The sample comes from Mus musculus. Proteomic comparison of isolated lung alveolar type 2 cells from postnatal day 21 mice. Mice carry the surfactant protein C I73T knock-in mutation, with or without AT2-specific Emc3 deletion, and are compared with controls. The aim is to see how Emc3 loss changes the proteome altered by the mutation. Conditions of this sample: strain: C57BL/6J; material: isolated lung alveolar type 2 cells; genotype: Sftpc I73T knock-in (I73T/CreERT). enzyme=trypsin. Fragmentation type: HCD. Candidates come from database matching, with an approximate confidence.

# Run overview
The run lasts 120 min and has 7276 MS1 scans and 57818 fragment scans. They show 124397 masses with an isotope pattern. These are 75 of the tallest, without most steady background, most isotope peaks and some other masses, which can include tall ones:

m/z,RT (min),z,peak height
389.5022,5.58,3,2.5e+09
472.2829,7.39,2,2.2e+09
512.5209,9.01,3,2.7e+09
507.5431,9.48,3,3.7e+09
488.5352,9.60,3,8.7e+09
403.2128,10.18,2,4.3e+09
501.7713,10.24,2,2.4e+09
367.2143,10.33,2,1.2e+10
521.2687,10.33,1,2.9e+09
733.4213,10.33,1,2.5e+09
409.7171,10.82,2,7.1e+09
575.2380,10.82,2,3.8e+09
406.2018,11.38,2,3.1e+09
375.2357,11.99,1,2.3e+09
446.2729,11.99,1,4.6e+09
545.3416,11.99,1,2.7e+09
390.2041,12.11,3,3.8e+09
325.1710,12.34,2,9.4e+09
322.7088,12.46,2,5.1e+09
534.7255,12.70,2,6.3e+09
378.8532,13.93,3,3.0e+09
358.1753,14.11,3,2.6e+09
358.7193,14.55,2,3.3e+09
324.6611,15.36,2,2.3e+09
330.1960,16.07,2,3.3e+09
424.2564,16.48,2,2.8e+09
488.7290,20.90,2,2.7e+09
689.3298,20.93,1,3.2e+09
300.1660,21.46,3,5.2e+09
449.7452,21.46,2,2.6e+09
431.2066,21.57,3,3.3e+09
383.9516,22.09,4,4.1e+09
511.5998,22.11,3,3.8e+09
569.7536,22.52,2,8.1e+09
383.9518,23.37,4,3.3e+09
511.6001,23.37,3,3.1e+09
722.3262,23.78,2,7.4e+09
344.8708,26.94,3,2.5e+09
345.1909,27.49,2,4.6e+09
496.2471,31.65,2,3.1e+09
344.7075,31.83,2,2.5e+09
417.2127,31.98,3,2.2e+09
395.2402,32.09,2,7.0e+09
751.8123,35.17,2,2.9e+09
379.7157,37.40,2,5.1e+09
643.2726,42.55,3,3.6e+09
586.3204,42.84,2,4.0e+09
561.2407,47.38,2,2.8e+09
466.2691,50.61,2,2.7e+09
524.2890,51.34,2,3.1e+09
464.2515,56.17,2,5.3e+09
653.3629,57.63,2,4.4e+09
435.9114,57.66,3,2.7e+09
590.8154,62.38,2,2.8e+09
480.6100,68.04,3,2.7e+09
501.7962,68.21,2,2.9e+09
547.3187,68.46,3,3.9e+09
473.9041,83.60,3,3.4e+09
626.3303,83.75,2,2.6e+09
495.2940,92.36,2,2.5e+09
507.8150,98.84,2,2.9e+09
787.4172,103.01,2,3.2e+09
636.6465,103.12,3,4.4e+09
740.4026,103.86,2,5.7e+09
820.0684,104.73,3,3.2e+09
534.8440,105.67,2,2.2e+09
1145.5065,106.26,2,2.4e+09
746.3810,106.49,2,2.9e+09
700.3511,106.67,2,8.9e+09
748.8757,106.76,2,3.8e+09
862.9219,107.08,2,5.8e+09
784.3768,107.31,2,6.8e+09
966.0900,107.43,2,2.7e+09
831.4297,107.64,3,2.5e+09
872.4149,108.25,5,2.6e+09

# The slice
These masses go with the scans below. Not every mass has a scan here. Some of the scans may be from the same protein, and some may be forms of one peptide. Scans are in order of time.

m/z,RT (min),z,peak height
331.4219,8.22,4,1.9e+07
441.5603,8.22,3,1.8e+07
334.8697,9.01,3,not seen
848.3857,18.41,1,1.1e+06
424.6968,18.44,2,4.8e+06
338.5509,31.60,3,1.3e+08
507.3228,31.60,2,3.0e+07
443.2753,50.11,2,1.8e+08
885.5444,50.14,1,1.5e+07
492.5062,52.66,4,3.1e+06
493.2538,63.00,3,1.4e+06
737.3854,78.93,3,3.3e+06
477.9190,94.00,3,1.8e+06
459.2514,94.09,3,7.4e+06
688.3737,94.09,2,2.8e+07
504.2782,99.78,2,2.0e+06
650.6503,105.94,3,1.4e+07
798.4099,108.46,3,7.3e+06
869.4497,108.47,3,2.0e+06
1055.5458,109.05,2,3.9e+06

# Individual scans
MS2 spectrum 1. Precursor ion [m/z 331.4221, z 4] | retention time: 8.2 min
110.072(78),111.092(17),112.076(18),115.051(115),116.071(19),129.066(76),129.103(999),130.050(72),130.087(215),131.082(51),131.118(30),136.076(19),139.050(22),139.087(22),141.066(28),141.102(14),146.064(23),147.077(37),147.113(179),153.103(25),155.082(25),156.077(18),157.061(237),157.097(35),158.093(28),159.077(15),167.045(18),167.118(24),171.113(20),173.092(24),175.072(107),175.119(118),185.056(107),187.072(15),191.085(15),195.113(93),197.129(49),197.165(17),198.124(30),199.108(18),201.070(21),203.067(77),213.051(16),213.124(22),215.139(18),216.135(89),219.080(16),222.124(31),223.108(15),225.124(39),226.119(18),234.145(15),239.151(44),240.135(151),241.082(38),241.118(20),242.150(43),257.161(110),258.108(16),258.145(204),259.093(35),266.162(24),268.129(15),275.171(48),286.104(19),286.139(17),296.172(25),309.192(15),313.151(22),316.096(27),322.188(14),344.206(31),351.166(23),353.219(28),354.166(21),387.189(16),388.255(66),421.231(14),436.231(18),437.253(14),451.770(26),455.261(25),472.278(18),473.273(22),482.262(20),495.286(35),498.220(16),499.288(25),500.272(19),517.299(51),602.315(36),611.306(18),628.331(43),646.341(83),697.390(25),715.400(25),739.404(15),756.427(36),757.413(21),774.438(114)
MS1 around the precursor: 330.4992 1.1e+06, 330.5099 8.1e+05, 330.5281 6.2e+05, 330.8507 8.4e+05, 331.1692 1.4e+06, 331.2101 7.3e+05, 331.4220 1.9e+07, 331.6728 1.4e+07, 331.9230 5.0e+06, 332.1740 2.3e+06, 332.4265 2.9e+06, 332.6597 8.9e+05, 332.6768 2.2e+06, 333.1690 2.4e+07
Interpretation: MSDSKKEELQK
Posterior probability: 99%
Next best: nothing close
Ion assignments: 147.11 y1, 275.17 y2, 388.26 y3, 517.30 y4, 646.34 y5, 774.44 y6, 451.77 y7++, 495.29 y8++, 219.08 b2, 129.10 y1-H2O, 130.09 y1-NH3, 257.16 y2-H2O, 258.15 y2-NH3, 499.29 y4-H2O, 500.27 y4-NH3, 628.33 y5-H2O, 756.43 y6-H2O, 757.41 y6-NH3, 201.07 b2-H2O, 316.10 b3-H2O, 191.09 a2, 387.19 internal KEE, 473.27 internal SKKE

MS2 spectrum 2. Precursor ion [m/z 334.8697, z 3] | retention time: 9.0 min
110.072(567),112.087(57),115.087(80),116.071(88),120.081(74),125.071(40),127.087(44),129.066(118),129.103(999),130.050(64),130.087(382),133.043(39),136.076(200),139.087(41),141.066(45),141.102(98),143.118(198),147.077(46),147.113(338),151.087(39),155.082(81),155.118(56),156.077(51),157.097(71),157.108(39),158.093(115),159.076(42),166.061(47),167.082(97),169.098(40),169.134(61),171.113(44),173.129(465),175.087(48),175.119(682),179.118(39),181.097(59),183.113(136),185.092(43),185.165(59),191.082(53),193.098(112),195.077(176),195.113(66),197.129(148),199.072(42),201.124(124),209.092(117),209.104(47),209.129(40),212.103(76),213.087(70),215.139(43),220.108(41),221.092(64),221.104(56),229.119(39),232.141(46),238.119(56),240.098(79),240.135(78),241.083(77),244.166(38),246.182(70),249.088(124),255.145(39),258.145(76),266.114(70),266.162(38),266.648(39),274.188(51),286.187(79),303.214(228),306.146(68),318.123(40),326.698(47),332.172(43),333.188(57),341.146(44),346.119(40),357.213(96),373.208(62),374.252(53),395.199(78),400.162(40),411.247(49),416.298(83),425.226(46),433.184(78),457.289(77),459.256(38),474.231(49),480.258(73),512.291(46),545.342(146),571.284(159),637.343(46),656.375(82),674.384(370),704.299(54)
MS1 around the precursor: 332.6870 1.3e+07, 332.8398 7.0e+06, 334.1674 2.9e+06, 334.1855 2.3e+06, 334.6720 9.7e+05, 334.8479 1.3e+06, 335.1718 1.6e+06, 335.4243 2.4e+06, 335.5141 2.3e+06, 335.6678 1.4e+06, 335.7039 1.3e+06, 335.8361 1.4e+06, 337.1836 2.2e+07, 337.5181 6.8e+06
Interpretation: KTVEEIKR
Posterior probability: 99%
Next best: nothing close
Ion assignments: 175.12 y1, 303.21 y2, 416.30 y3, 545.34 y4, 674.38 y5, 157.11 y1-H2O, 158.09 y1-NH3, 286.19 y2-NH3, 656.38 y5-H2O, 112.09 Imm-R-NH3

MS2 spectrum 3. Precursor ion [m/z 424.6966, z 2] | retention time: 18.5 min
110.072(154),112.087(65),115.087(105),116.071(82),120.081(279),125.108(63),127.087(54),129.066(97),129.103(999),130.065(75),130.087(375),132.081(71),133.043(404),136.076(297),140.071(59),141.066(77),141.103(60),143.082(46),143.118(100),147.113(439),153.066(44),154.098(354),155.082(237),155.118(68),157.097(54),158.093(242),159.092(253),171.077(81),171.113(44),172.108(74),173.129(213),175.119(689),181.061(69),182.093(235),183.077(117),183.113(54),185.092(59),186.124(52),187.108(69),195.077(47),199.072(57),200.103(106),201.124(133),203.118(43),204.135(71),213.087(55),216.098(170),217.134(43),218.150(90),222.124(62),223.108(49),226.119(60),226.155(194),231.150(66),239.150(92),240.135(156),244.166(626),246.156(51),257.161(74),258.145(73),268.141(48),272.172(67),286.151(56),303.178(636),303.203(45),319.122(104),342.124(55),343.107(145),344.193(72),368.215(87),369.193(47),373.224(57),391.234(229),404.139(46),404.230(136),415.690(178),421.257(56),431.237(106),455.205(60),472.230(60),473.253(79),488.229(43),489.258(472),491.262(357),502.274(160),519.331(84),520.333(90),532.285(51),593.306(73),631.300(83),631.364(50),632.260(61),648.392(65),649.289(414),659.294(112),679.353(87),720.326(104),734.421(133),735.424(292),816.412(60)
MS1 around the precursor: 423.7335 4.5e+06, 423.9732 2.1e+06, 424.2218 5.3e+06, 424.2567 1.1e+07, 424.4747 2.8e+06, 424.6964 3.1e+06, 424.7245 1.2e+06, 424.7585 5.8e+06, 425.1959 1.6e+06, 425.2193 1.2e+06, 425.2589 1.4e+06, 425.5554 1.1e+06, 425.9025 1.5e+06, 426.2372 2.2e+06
Interpretation: QAC[Carbamidomethyl]WGAR
Posterior probability: 99%
Next best: nothing close
Ion assignments: 175.12 y1, 246.16 y2, 303.18 y3, 489.26 y4, 649.29 y5, 720.33 y6, 200.10 b2, 158.09 y1-NH3, 286.15 y3-NH3, 472.23 y4-NH3, 632.26 y5-NH3, 182.09 b2-H2O, 183.08 b2-NH3, 342.12 b3-H2O, 343.11 b3-NH3, 172.11 a2, 415.69 prec-H2O++, 404.14 internal C[Carbamidomethyl]WG, 112.09 Imm-R-NH3, 133.04 Imm-C(cam), 159.09 Imm-W

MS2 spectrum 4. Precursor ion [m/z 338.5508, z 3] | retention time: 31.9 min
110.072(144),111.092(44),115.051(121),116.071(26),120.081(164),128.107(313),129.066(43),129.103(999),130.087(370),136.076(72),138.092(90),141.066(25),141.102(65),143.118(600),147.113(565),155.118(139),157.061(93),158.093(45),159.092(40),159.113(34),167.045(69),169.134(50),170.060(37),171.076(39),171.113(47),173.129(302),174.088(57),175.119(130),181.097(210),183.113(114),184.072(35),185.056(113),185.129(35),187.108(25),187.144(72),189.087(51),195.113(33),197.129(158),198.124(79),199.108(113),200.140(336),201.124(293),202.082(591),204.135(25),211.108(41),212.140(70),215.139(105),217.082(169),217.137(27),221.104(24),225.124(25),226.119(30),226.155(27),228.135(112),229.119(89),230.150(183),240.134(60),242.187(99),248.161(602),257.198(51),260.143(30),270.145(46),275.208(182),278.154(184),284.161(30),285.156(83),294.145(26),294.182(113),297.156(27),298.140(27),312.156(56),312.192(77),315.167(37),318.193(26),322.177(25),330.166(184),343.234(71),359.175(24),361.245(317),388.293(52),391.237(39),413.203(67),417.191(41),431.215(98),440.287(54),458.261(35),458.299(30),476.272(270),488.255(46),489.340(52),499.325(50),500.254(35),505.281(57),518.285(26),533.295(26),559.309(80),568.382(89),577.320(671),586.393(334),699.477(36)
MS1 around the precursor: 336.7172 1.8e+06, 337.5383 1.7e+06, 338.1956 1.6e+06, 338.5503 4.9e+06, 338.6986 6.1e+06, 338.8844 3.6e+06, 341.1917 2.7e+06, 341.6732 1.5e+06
Interpretation: ISNIPTIKK
Posterior probability: 99%
Next best: nothing close
Ion assignments: 147.11 y1, 275.21 y2, 388.29 y3, 489.34 y4, 586.39 y5, 699.48 y6, 201.12 b2, 315.17 b3, 129.10 y1-H2O, 130.09 y1-NH3, 257.20 y2-H2O, 568.38 y5-H2O, 183.11 b2-H2O, 297.16 b3-H2O, 298.14 b3-NH3, 173.13 a2

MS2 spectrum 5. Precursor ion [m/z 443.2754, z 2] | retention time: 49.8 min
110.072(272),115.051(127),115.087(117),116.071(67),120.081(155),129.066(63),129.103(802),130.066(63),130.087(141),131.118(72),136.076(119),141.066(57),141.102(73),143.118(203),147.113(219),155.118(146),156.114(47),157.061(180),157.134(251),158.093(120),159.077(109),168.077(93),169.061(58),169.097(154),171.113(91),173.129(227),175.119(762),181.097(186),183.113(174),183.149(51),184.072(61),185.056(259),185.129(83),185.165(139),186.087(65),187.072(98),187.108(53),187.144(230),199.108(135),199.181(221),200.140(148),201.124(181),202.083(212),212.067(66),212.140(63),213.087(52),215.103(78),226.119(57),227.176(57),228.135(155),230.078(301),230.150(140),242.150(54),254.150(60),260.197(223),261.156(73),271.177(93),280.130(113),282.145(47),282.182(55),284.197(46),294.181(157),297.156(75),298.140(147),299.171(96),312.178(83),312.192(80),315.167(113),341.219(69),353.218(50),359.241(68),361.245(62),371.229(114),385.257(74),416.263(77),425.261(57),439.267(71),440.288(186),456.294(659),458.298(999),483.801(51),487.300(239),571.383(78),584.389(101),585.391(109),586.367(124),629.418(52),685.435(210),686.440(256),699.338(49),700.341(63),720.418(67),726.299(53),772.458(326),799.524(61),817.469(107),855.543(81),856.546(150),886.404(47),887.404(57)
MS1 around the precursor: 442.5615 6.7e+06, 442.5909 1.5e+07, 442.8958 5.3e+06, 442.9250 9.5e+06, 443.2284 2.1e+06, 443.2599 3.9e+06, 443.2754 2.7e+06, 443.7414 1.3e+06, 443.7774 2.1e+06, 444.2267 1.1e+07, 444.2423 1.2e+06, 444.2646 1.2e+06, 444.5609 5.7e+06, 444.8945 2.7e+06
Relative to scan 4, the neutral mass is about 128.09 Da lighter. The peaks in common include that scan's b2, b3 and y1. Moved by the same mass: scan 4's y3 to 260.20 (y2 here), y4 to 361.25 (y3 here), y5 to 458.30 (y4 here), y6 to 571.38 (y5 here).
Interpretation: ISNIPTIK
Posterior probability: 99%
Next best: nothing close
Ion assignments: 147.11 y1, 260.20 y2, 361.25 y3, 458.30 y4, 571.38 y5, 772.46 y7, 201.12 b2, 315.17 b3, 129.10 y1-H2O, 130.09 y1-NH3, 440.29 y4-H2O, 183.11 b2-H2O, 297.16 b3-H2O, 298.14 b3-NH3, 173.13 a2, 294.18 internal IPT-H2O, 312.19 internal IPT

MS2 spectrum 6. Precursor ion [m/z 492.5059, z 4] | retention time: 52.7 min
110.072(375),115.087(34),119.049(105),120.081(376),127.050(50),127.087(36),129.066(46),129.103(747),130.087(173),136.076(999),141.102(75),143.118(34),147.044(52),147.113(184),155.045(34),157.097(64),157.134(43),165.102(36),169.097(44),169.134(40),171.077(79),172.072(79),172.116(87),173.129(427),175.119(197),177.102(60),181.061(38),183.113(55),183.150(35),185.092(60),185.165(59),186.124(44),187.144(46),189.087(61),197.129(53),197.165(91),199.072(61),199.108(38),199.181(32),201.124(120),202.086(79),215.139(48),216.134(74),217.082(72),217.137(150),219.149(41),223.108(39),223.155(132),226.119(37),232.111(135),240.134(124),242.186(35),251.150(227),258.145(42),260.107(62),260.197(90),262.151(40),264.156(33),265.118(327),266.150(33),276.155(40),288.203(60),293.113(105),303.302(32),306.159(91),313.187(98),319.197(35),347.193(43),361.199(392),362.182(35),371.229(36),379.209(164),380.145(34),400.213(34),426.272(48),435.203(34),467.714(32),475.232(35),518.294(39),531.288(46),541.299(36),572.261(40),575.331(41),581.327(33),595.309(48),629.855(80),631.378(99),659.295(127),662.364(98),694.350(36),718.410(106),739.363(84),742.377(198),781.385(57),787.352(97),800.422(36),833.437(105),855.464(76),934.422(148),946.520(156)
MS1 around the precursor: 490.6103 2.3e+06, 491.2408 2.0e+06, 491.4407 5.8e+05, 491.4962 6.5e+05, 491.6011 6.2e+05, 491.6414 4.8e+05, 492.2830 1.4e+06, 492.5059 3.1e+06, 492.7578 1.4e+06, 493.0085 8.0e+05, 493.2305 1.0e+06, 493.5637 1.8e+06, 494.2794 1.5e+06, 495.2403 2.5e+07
Interpretation: YESLTDPSKLDSGK[Carbamidomethyl]ELK
Posterior probability: 70%
Next best: nothing close
Ion assignments: 147.11 y1, 260.20 y2, 631.38 y5, 718.41 y6, 833.44 y7, 946.52 y8, 581.33 y10++, 629.86 y11++, 293.11 b2, 380.15 b3, 129.10 y1-H2O, 130.09 y1-NH3, 242.19 y2-H2O, 371.23 y3-H2O, 265.12 a2, 313.19 internal PSK, 426.27 internal PSKL, 541.30 internal PSKLD, 136.08 Imm-Y

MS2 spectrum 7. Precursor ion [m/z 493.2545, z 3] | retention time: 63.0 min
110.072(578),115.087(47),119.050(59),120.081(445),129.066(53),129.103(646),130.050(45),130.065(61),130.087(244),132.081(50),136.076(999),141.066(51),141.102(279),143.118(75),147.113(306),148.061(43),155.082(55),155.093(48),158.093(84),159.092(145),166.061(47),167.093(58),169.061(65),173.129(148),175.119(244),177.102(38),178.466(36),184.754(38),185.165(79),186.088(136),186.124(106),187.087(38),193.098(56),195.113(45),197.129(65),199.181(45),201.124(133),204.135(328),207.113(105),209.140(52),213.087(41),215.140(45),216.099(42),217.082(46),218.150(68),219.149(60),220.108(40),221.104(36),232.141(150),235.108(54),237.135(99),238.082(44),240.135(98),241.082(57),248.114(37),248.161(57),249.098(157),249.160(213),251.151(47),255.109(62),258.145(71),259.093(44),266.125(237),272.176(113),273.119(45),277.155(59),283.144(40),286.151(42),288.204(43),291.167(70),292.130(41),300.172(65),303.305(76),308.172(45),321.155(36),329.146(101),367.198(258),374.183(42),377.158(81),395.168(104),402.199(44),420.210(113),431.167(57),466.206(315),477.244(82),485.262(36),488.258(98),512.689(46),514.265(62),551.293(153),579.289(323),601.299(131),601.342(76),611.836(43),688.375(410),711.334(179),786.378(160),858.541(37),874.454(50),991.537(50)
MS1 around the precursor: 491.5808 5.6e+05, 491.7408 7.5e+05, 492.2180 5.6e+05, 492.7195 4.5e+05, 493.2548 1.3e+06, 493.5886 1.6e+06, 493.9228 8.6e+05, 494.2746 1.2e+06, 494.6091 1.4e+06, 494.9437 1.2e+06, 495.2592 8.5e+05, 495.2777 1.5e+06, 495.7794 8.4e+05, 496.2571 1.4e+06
Interpretation: HQEALIGQSFYGK
Posterior probability: 99%
Next best: nothing close
Ion assignments: 147.11 y1, 204.14 y2, 367.20 y3, 514.27 y4, 601.30 y5, 786.38 y7, 266.13 b2, 395.17 b3, 466.21 b4, 579.29 b5, 129.10 y1-H2O, 130.09 y1-NH3, 186.12 y2-H2O, 248.11 b2-H2O, 249.10 b2-NH3, 377.16 b3-H2O, 551.29 a5, 158.09 internal GQ-CO, 186.09 internal GQ, 207.11 internal SF-CO, 216.10 internal QS, 235.11 internal SF, 255.11 internal GQS-H2O, 273.12 internal GQS, 329.15 internal QEA, 110.07 Imm-H, 120.08 Imm-F, 136.08 Imm-Y

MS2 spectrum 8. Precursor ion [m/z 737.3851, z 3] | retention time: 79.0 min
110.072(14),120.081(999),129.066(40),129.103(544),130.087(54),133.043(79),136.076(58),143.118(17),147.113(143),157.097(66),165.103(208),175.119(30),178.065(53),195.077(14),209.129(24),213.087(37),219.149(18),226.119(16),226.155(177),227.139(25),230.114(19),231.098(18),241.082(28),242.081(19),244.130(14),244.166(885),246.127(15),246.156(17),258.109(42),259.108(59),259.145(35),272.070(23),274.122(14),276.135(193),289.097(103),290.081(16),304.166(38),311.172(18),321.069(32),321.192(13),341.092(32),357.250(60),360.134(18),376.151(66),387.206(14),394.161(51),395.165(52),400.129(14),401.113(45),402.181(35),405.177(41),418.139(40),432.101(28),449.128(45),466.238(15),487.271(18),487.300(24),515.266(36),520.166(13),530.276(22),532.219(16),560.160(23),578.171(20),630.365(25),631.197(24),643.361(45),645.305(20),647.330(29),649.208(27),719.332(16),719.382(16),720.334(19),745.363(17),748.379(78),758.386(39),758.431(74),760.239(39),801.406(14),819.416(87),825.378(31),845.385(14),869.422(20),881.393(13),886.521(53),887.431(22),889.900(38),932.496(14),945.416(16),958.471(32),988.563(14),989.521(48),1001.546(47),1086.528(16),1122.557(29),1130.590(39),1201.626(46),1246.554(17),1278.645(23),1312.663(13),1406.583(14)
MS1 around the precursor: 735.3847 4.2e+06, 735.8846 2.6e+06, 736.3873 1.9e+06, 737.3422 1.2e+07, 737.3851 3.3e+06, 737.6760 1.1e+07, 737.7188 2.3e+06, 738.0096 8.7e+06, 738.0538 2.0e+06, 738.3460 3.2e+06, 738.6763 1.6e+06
Interpretation: AGESVLVHGASGGVGLATC[Carbamidomethyl]QIAR
Posterior probability: 90%
Next best: nothing close
Ion assignments: 175.12 y1, 246.16 y2, 487.30 y4, 647.33 y5, 748.38 y6, 819.42 y7, 932.50 y8, 989.52 y9, 129.07 b2, 258.11 b3, 1122.56 b13, 1278.65 b15, 801.41 y7-H2O, 230.11 a3, 110.07 Imm-H, 133.04 Imm-C(cam)

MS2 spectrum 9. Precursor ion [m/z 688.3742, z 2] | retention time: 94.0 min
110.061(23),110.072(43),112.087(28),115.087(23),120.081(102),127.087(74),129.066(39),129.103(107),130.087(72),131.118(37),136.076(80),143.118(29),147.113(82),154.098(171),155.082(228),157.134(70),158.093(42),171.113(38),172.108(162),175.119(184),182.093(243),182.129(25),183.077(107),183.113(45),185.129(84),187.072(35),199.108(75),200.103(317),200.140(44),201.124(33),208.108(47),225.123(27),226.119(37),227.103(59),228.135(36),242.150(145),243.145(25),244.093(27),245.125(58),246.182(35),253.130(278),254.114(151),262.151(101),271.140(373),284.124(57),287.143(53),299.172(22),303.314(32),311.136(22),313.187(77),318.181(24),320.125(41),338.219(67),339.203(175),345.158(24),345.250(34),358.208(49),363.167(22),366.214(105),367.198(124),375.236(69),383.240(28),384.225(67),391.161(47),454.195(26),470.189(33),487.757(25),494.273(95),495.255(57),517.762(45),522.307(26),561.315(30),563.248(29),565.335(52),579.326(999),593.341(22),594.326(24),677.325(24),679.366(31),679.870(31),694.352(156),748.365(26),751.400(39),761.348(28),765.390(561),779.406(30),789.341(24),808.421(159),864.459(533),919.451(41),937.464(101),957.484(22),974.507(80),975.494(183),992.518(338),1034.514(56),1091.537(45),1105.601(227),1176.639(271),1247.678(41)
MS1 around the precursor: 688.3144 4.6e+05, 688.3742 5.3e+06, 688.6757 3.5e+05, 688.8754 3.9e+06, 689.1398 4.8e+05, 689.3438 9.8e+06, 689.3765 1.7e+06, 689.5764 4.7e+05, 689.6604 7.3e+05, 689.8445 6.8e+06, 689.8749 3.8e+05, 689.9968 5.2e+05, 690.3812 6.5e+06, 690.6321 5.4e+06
Interpretation: QAALQVADGFISR
Posterior probability: 99%
Next best: nothing close
Ion assignments: 175.12 y1, 262.15 y2, 375.24 y3, 522.31 y4, 579.33 y5, 694.35 y6, 765.39 y7, 864.46 y8, 992.52 y9, 1105.60 y10, 1176.64 y11, 1247.68 y12, 200.10 b2, 271.14 b3, 384.23 b4, 158.09 y1-NH3, 245.13 y2-NH3, 358.21 y3-NH3, 561.32 y5-H2O, 677.33 y6-NH3, 748.37 y7-NH3, 974.51 y9-H2O, 975.49 y9-NH3, 487.76 y9-H2O++, 182.09 b2-H2O, 183.08 b2-NH3, 253.13 b3-H2O, 254.11 b3-NH3, 366.21 b4-H2O, 367.20 b4-NH3, 494.27 b5-H2O, 495.26 b5-NH3, 593.34 b6-H2O, 594.33 b6-NH3, 779.41 b8-H2O, 172.11 a2, 243.15 a3, 679.37 prec-H2O++, 143.12 internal VA-CO, 157.13 internal AL-CO, 171.11 internal VA, 183.11 internal IS-H2O, 185.13 internal AL, 187.07 internal AD, 200.14 internal QV-CO, 201.12 internal IS, 228.14 internal QV, 242.15 internal LQ, 244.09 internal ADG, 299.17 internal QVA, 313.19 internal ALQ, 318.18 internal GFI, 320.13 internal DGF, 391.16 internal ADGF, 112.09 Imm-R-NH3, 120.08 Imm-F, 679.87 prec-H2O++ M+1

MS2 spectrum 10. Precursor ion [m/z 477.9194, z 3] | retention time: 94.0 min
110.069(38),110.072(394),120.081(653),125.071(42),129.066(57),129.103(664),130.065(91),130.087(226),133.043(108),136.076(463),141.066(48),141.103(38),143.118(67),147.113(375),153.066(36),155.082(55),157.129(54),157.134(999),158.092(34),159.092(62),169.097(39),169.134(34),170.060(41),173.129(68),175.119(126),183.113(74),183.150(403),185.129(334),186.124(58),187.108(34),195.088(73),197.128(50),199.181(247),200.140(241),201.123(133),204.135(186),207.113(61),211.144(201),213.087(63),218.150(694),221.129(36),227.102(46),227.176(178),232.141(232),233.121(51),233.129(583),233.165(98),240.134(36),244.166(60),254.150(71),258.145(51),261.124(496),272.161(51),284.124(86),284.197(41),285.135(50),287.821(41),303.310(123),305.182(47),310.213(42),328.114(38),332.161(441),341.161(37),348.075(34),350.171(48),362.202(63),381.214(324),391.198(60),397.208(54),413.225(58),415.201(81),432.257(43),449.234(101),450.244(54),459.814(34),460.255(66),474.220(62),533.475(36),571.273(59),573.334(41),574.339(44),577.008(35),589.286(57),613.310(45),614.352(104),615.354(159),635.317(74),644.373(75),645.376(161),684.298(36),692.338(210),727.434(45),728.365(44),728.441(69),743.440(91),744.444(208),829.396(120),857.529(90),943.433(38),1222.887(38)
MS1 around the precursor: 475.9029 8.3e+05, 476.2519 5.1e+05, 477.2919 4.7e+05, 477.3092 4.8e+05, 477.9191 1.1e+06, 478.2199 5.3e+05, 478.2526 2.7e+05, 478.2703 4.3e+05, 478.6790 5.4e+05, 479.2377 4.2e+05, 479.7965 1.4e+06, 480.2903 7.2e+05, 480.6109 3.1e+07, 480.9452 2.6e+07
Interpretation: ALALSFHGWSGTGK
Posterior probability: 99%
Next best: nothing close
Ion assignments: 147.11 y1, 204.14 y2, 305.18 y3, 362.20 y4, 449.23 y5, 635.32 y6, 692.34 y7, 829.40 y8, 415.20 y8++, 185.13 b2, 129.10 y1-H2O, 130.09 y1-NH3, 186.12 y2-H2O, 187.11 y2-NH3, 157.13 a2, 254.15 internal ALS-H2O, 272.16 internal ALS, 110.07 Imm-H, 120.08 Imm-F, 159.09 Imm-W

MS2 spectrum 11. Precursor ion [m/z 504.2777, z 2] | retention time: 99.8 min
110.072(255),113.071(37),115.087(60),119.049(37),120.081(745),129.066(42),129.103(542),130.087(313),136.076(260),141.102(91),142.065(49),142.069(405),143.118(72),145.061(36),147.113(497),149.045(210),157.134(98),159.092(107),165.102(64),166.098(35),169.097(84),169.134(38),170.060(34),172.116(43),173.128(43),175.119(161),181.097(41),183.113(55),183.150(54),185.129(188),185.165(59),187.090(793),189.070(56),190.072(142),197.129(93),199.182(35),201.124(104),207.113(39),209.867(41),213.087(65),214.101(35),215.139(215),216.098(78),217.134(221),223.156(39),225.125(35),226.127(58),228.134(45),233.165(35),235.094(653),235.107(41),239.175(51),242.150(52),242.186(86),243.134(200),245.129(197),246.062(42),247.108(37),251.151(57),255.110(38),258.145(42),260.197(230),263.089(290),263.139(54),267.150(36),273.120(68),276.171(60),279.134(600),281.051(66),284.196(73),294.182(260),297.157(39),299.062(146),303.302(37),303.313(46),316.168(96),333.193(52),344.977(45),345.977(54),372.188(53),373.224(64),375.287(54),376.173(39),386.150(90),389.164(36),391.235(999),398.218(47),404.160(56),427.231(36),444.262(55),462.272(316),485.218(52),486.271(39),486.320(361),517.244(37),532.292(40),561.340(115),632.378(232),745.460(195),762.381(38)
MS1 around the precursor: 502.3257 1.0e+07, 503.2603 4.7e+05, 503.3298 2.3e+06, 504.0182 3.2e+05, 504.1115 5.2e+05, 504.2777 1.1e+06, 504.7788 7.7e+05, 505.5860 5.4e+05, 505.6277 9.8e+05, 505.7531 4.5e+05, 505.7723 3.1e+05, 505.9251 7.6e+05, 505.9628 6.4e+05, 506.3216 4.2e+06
Interpretation: MMIAVAPFK
Posterior probability: 99%
Next best: nothing close
Ion assignments: 147.11 y1, 294.18 y2, 391.24 y3, 462.27 y4, 561.34 y5, 632.38 y6, 745.46 y7, 263.09 b2, 376.17 b3, 129.10 y1-H2O, 130.09 y1-NH3, 276.17 y2-H2O, 373.22 y3-H2O, 444.26 y4-H2O, 235.09 a2, 242.15 internal AVA, 284.20 internal IAV, 316.17 internal MIA, 120.08 Imm-F

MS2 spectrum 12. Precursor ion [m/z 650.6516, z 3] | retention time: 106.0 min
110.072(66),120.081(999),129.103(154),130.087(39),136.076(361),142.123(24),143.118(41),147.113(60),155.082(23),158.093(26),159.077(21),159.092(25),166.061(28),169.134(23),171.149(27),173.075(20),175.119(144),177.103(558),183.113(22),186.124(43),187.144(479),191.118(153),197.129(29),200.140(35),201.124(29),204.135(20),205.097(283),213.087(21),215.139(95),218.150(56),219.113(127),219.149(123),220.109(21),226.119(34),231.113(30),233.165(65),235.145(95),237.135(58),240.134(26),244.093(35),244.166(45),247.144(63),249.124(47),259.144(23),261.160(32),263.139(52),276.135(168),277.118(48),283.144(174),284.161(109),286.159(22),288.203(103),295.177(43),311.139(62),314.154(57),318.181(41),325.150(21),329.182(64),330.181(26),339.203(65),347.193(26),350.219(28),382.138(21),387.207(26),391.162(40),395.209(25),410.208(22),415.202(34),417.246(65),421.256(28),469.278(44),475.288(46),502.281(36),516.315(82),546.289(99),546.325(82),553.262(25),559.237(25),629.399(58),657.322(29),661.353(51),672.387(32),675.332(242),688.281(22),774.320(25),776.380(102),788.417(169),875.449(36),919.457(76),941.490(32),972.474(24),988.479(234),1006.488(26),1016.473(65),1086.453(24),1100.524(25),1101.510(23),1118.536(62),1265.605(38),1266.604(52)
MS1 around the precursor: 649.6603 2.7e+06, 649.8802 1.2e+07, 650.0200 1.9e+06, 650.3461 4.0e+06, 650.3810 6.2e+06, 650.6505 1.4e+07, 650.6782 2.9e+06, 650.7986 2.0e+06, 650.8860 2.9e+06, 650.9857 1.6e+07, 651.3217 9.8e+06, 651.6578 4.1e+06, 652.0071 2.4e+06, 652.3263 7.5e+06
Interpretation: GFAFVYFENVDDAKEAK
Posterior probability: 99%
Next best: nothing close
Ion assignments: 147.11 y1, 218.15 y2, 347.19 y3, 475.29 y4, 546.33 y5, 661.35 y6, 776.38 y7, 875.45 y8, 1118.54 y10, 1265.61 y11, 205.10 b2, 276.14 b3, 129.10 y1-H2O, 130.09 y1-NH3, 200.14 y2-H2O, 201.12 y2-NH3, 329.18 y3-H2O, 972.47 y9-NH3, 1100.52 y10-H2O, 1101.51 y10-NH3, 177.10 a2, 318.18 internal AFV, 391.16 internal FEN, 410.21 internal FVY, 120.08 Imm-F, 136.08 Imm-Y, 1266.60 y11 M+1

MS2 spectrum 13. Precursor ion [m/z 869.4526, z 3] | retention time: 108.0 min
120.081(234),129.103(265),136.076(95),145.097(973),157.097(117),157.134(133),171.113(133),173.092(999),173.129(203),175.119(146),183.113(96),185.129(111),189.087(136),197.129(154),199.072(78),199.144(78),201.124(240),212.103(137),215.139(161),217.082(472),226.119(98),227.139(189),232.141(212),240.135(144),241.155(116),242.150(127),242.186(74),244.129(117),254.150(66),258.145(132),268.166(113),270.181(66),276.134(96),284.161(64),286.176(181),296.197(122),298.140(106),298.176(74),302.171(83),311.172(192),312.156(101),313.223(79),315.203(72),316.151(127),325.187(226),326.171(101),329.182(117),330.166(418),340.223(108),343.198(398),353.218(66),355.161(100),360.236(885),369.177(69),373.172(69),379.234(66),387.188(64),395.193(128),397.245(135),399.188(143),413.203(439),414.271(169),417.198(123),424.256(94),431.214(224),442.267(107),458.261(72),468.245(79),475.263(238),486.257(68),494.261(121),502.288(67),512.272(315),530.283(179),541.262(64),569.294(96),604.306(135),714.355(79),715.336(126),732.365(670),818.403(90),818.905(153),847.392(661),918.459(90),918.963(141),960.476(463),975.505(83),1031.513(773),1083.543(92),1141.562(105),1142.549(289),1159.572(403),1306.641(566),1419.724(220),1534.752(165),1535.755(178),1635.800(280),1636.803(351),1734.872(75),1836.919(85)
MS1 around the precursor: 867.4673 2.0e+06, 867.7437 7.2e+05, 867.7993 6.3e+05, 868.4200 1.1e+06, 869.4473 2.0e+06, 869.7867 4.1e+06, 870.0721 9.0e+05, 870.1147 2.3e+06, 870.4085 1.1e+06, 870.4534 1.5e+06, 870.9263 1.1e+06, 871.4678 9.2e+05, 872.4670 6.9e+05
Interpretation: TALGVSELTVTDLFQAIDQEDKGR
Posterior probability: 99%
Next best: nothing close
Ion assignments: 175.12 y1, 232.14 y2, 360.24 y3, 475.26 y4, 604.31 y5, 732.37 y6, 847.39 y7, 960.48 y8, 1031.51 y9, 1159.57 y10, 1306.64 y11, 1419.72 y12, 1534.75 y13, 1635.80 y14, 818.40 y14++, 1734.87 y15, 918.46 y16++, 173.09 b2, 286.18 b3, 343.20 b4, 442.27 b5, 714.36 y6-H2O, 715.34 y6-NH3, 1141.56 y10-H2O, 1142.55 y10-NH3, 268.17 b3-H2O, 325.19 b4-H2O, 424.26 b5-H2O, 145.10 a2, 315.20 a4, 414.27 a5, 129.10 internal GV-CO, 157.10 internal GV, 157.13 internal AL-CO, 171.11 internal LG, 173.13 internal TV-CO, 183.11 internal TV-H2O, 185.13 internal AL, 189.09 internal SE-CO, 197.13 internal LT-H2O, 199.07 internal SE-H2O, 201.12 internal TV, 215.14 internal LT, 217.08 internal SE, 242.15 internal ALG, 244.13 internal DK, 270.18 internal LGV, 276.13 internal FQ, 284.16 internal TVT-H2O, 298.14 internal VSE-H2O, 302.17 internal TVT, 312.16 internal SEL-H2O, 316.15 internal VSE, 330.17 internal SEL, 355.16 internal EDK-H2O, 373.17 internal EDK, 417.20 internal TVTD, 431.21 internal SELT, 120.08 Imm-F, 818.91 y14++ M+1, 918.96 y16++ M+1, 1535.76 y13 M+1, 1636.80 y14 M+1

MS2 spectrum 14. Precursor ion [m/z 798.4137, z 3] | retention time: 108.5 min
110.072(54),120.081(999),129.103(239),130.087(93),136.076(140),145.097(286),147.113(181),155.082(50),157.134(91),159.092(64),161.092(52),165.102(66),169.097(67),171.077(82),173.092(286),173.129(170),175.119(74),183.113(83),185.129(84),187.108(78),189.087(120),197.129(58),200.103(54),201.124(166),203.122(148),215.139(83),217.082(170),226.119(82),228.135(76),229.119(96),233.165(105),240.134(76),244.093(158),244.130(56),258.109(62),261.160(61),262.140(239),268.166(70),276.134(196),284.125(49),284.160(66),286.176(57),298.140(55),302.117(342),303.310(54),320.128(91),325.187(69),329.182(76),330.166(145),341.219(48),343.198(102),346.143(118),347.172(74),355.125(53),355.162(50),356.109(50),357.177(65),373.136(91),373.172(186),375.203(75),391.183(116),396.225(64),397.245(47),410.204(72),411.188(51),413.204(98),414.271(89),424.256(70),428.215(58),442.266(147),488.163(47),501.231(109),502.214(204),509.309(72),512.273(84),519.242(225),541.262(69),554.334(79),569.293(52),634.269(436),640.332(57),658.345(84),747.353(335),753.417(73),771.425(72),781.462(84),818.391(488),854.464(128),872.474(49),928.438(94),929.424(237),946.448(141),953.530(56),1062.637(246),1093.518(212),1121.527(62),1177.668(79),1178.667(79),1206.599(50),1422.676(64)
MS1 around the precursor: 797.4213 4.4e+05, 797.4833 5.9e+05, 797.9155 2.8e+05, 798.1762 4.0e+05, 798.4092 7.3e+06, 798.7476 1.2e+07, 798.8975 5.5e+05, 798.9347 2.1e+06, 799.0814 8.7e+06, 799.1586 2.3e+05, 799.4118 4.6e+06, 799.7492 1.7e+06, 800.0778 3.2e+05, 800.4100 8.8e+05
Against scan 13, the neutral mass is about 213.12 Da lighter. The peaks in common include scan 13's b2, b3, b4 and b5. Shifted by that mass: that scan's y3 to 147.11 (y1 here), y4 to 262.14 (y2 here), y5 to 391.18 (y3 here), y6 to 519.24 (y4 here), y7 to 634.27 (y5 here).
Interpretation: TALGVSELTVTDLFQAIDQEDK
Posterior probability: 99%
Next best: nothing close
Ion assignments: 147.11 y1, 262.14 y2, 391.18 y3, 519.24 y4, 634.27 y5, 747.35 y6, 818.39 y7, 946.45 y8, 1093.52 y9, 1206.60 y10, 1422.68 y12, 173.09 b2, 286.18 b3, 343.20 b4, 442.27 b5, 658.35 b7, 771.43 b8, 872.47 b9, 129.10 y1-H2O, 130.09 y1-NH3, 244.13 y2-H2O, 373.17 y3-H2O, 501.23 y4-H2O, 502.21 y4-NH3, 928.44 y8-H2O, 929.42 y8-NH3, 155.08 b2-H2O, 268.17 b3-H2O, 325.19 b4-H2O, 424.26 b5-H2O, 640.33 b7-H2O, 753.42 b8-H2O, 854.46 b9-H2O, 953.53 b10-H2O, 145.10 a2, 414.27 a5, 157.13 internal AL-CO, 169.10 internal VS-H2O, 173.13 internal TV-CO, 183.11 internal TV-H2O, 185.13 internal AL, 187.11 internal VS, 189.09 internal SE-CO, 197.13 internal LT-H2O, 200.10 internal QA, 201.12 internal TV, 215.14 internal LT, 217.08 internal SE, 229.12 internal DL, 233.17 internal LF-CO, 244.09 internal DQ, 258.11 internal QE, 261.16 internal LF, 276.13 internal FQ, 330.17 internal SEL, 341.22 internal ALGV, 347.17 internal FQA, 355.13 internal DQE-H2O, 357.18 internal IDQ, 373.14 internal DQE, 428.22 internal QAID, 488.16 internal DQED, 120.08 Imm-F

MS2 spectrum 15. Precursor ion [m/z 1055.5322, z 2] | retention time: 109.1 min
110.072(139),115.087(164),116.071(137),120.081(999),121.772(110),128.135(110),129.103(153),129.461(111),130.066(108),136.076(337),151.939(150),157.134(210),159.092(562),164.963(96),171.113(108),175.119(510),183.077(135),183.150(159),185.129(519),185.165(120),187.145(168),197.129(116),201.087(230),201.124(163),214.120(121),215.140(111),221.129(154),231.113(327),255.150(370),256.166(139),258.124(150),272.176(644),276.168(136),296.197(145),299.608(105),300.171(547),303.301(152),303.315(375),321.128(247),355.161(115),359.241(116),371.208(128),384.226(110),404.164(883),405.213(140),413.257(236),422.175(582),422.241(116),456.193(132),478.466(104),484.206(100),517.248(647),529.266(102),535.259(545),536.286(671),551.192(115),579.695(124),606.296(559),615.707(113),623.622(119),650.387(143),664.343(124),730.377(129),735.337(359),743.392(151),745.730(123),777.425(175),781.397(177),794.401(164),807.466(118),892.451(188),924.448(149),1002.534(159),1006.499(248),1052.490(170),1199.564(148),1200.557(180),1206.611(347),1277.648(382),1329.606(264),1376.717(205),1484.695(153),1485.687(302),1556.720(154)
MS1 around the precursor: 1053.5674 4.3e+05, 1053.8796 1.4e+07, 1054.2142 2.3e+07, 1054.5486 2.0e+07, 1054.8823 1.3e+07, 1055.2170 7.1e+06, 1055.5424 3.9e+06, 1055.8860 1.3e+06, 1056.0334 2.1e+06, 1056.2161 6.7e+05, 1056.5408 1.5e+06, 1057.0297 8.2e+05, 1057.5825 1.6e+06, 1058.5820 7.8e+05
Interpretation: WLLAAAGVEFEEEFLETR
Posterior probability: 99%
Next best: nothing close
Ion assignments: 175.12 y1, 276.17 y2, 405.21 y3, 794.40 y6, 1052.49 y8, 1199.56 y9, 1484.70 y12, 300.17 b2, 413.26 b3, 272.18 a2, 214.12 internal AAA, 256.17 internal LAA, 120.08 Imm-F, 159.09 Imm-W, 1200.56 y9 M+1

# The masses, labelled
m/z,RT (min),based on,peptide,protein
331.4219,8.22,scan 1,MSDSKKEELQK,Erp29
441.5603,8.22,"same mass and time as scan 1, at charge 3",MSDSKKEELQK,Erp29
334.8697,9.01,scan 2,KTVEEIKR,Lpcat1
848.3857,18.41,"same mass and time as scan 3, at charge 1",QAC[Carbamidomethyl]WGAR,Coa6
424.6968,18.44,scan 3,QAC[Carbamidomethyl]WGAR,Coa6
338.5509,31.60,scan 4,ISNIPTIKK,Gsta4
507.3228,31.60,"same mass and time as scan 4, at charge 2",ISNIPTIKK,Gsta4
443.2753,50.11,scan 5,ISNIPTIK,Gsta4
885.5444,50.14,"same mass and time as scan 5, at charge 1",ISNIPTIK,Gsta4
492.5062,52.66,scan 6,YESLTDPSKLDSGK[Carbamidomethyl]ELK (uncertain),"Hsp90ab1, if the peptide is right"
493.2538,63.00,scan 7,HQEALIGQSFYGK,Dop1b
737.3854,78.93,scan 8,AGESVLVHGASGGVGLATC[Carbamidomethyl]QIAR,Cryz
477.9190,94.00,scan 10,ALALSFHGWSGTGK,Tor3a
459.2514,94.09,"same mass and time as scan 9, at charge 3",QAALQVADGFISR,Capg
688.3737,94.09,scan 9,QAALQVADGFISR,Capg
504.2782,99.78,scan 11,MMIAVAPFK,Gsta4
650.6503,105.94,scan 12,GFAFVYFENVDDAKEAK,Tra2b
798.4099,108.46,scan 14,TALGVSELTVTDLFQAIDQEDK,Lpcat1
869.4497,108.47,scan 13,TALGVSELTVTDLFQAIDQEDKGR,Lpcat1
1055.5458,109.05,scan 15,WLLAAAGVEFEEEFLETR,Gsta4

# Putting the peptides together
- Scans 2, 13 and 14: 3 peptides of Lysophosphatidylcholine acyltransferase 1 (Lpcat1, Q3TFD2). These scans cover residues 185-192 and 447-470 of its 534 residues.
- Scans 4, 5, 11 and 15: 4 peptides of Glutathione S-transferase A4 (Gsta4, P24472). These scans cover residues 21-38, 104-112 and 188-196 of its 222 residues.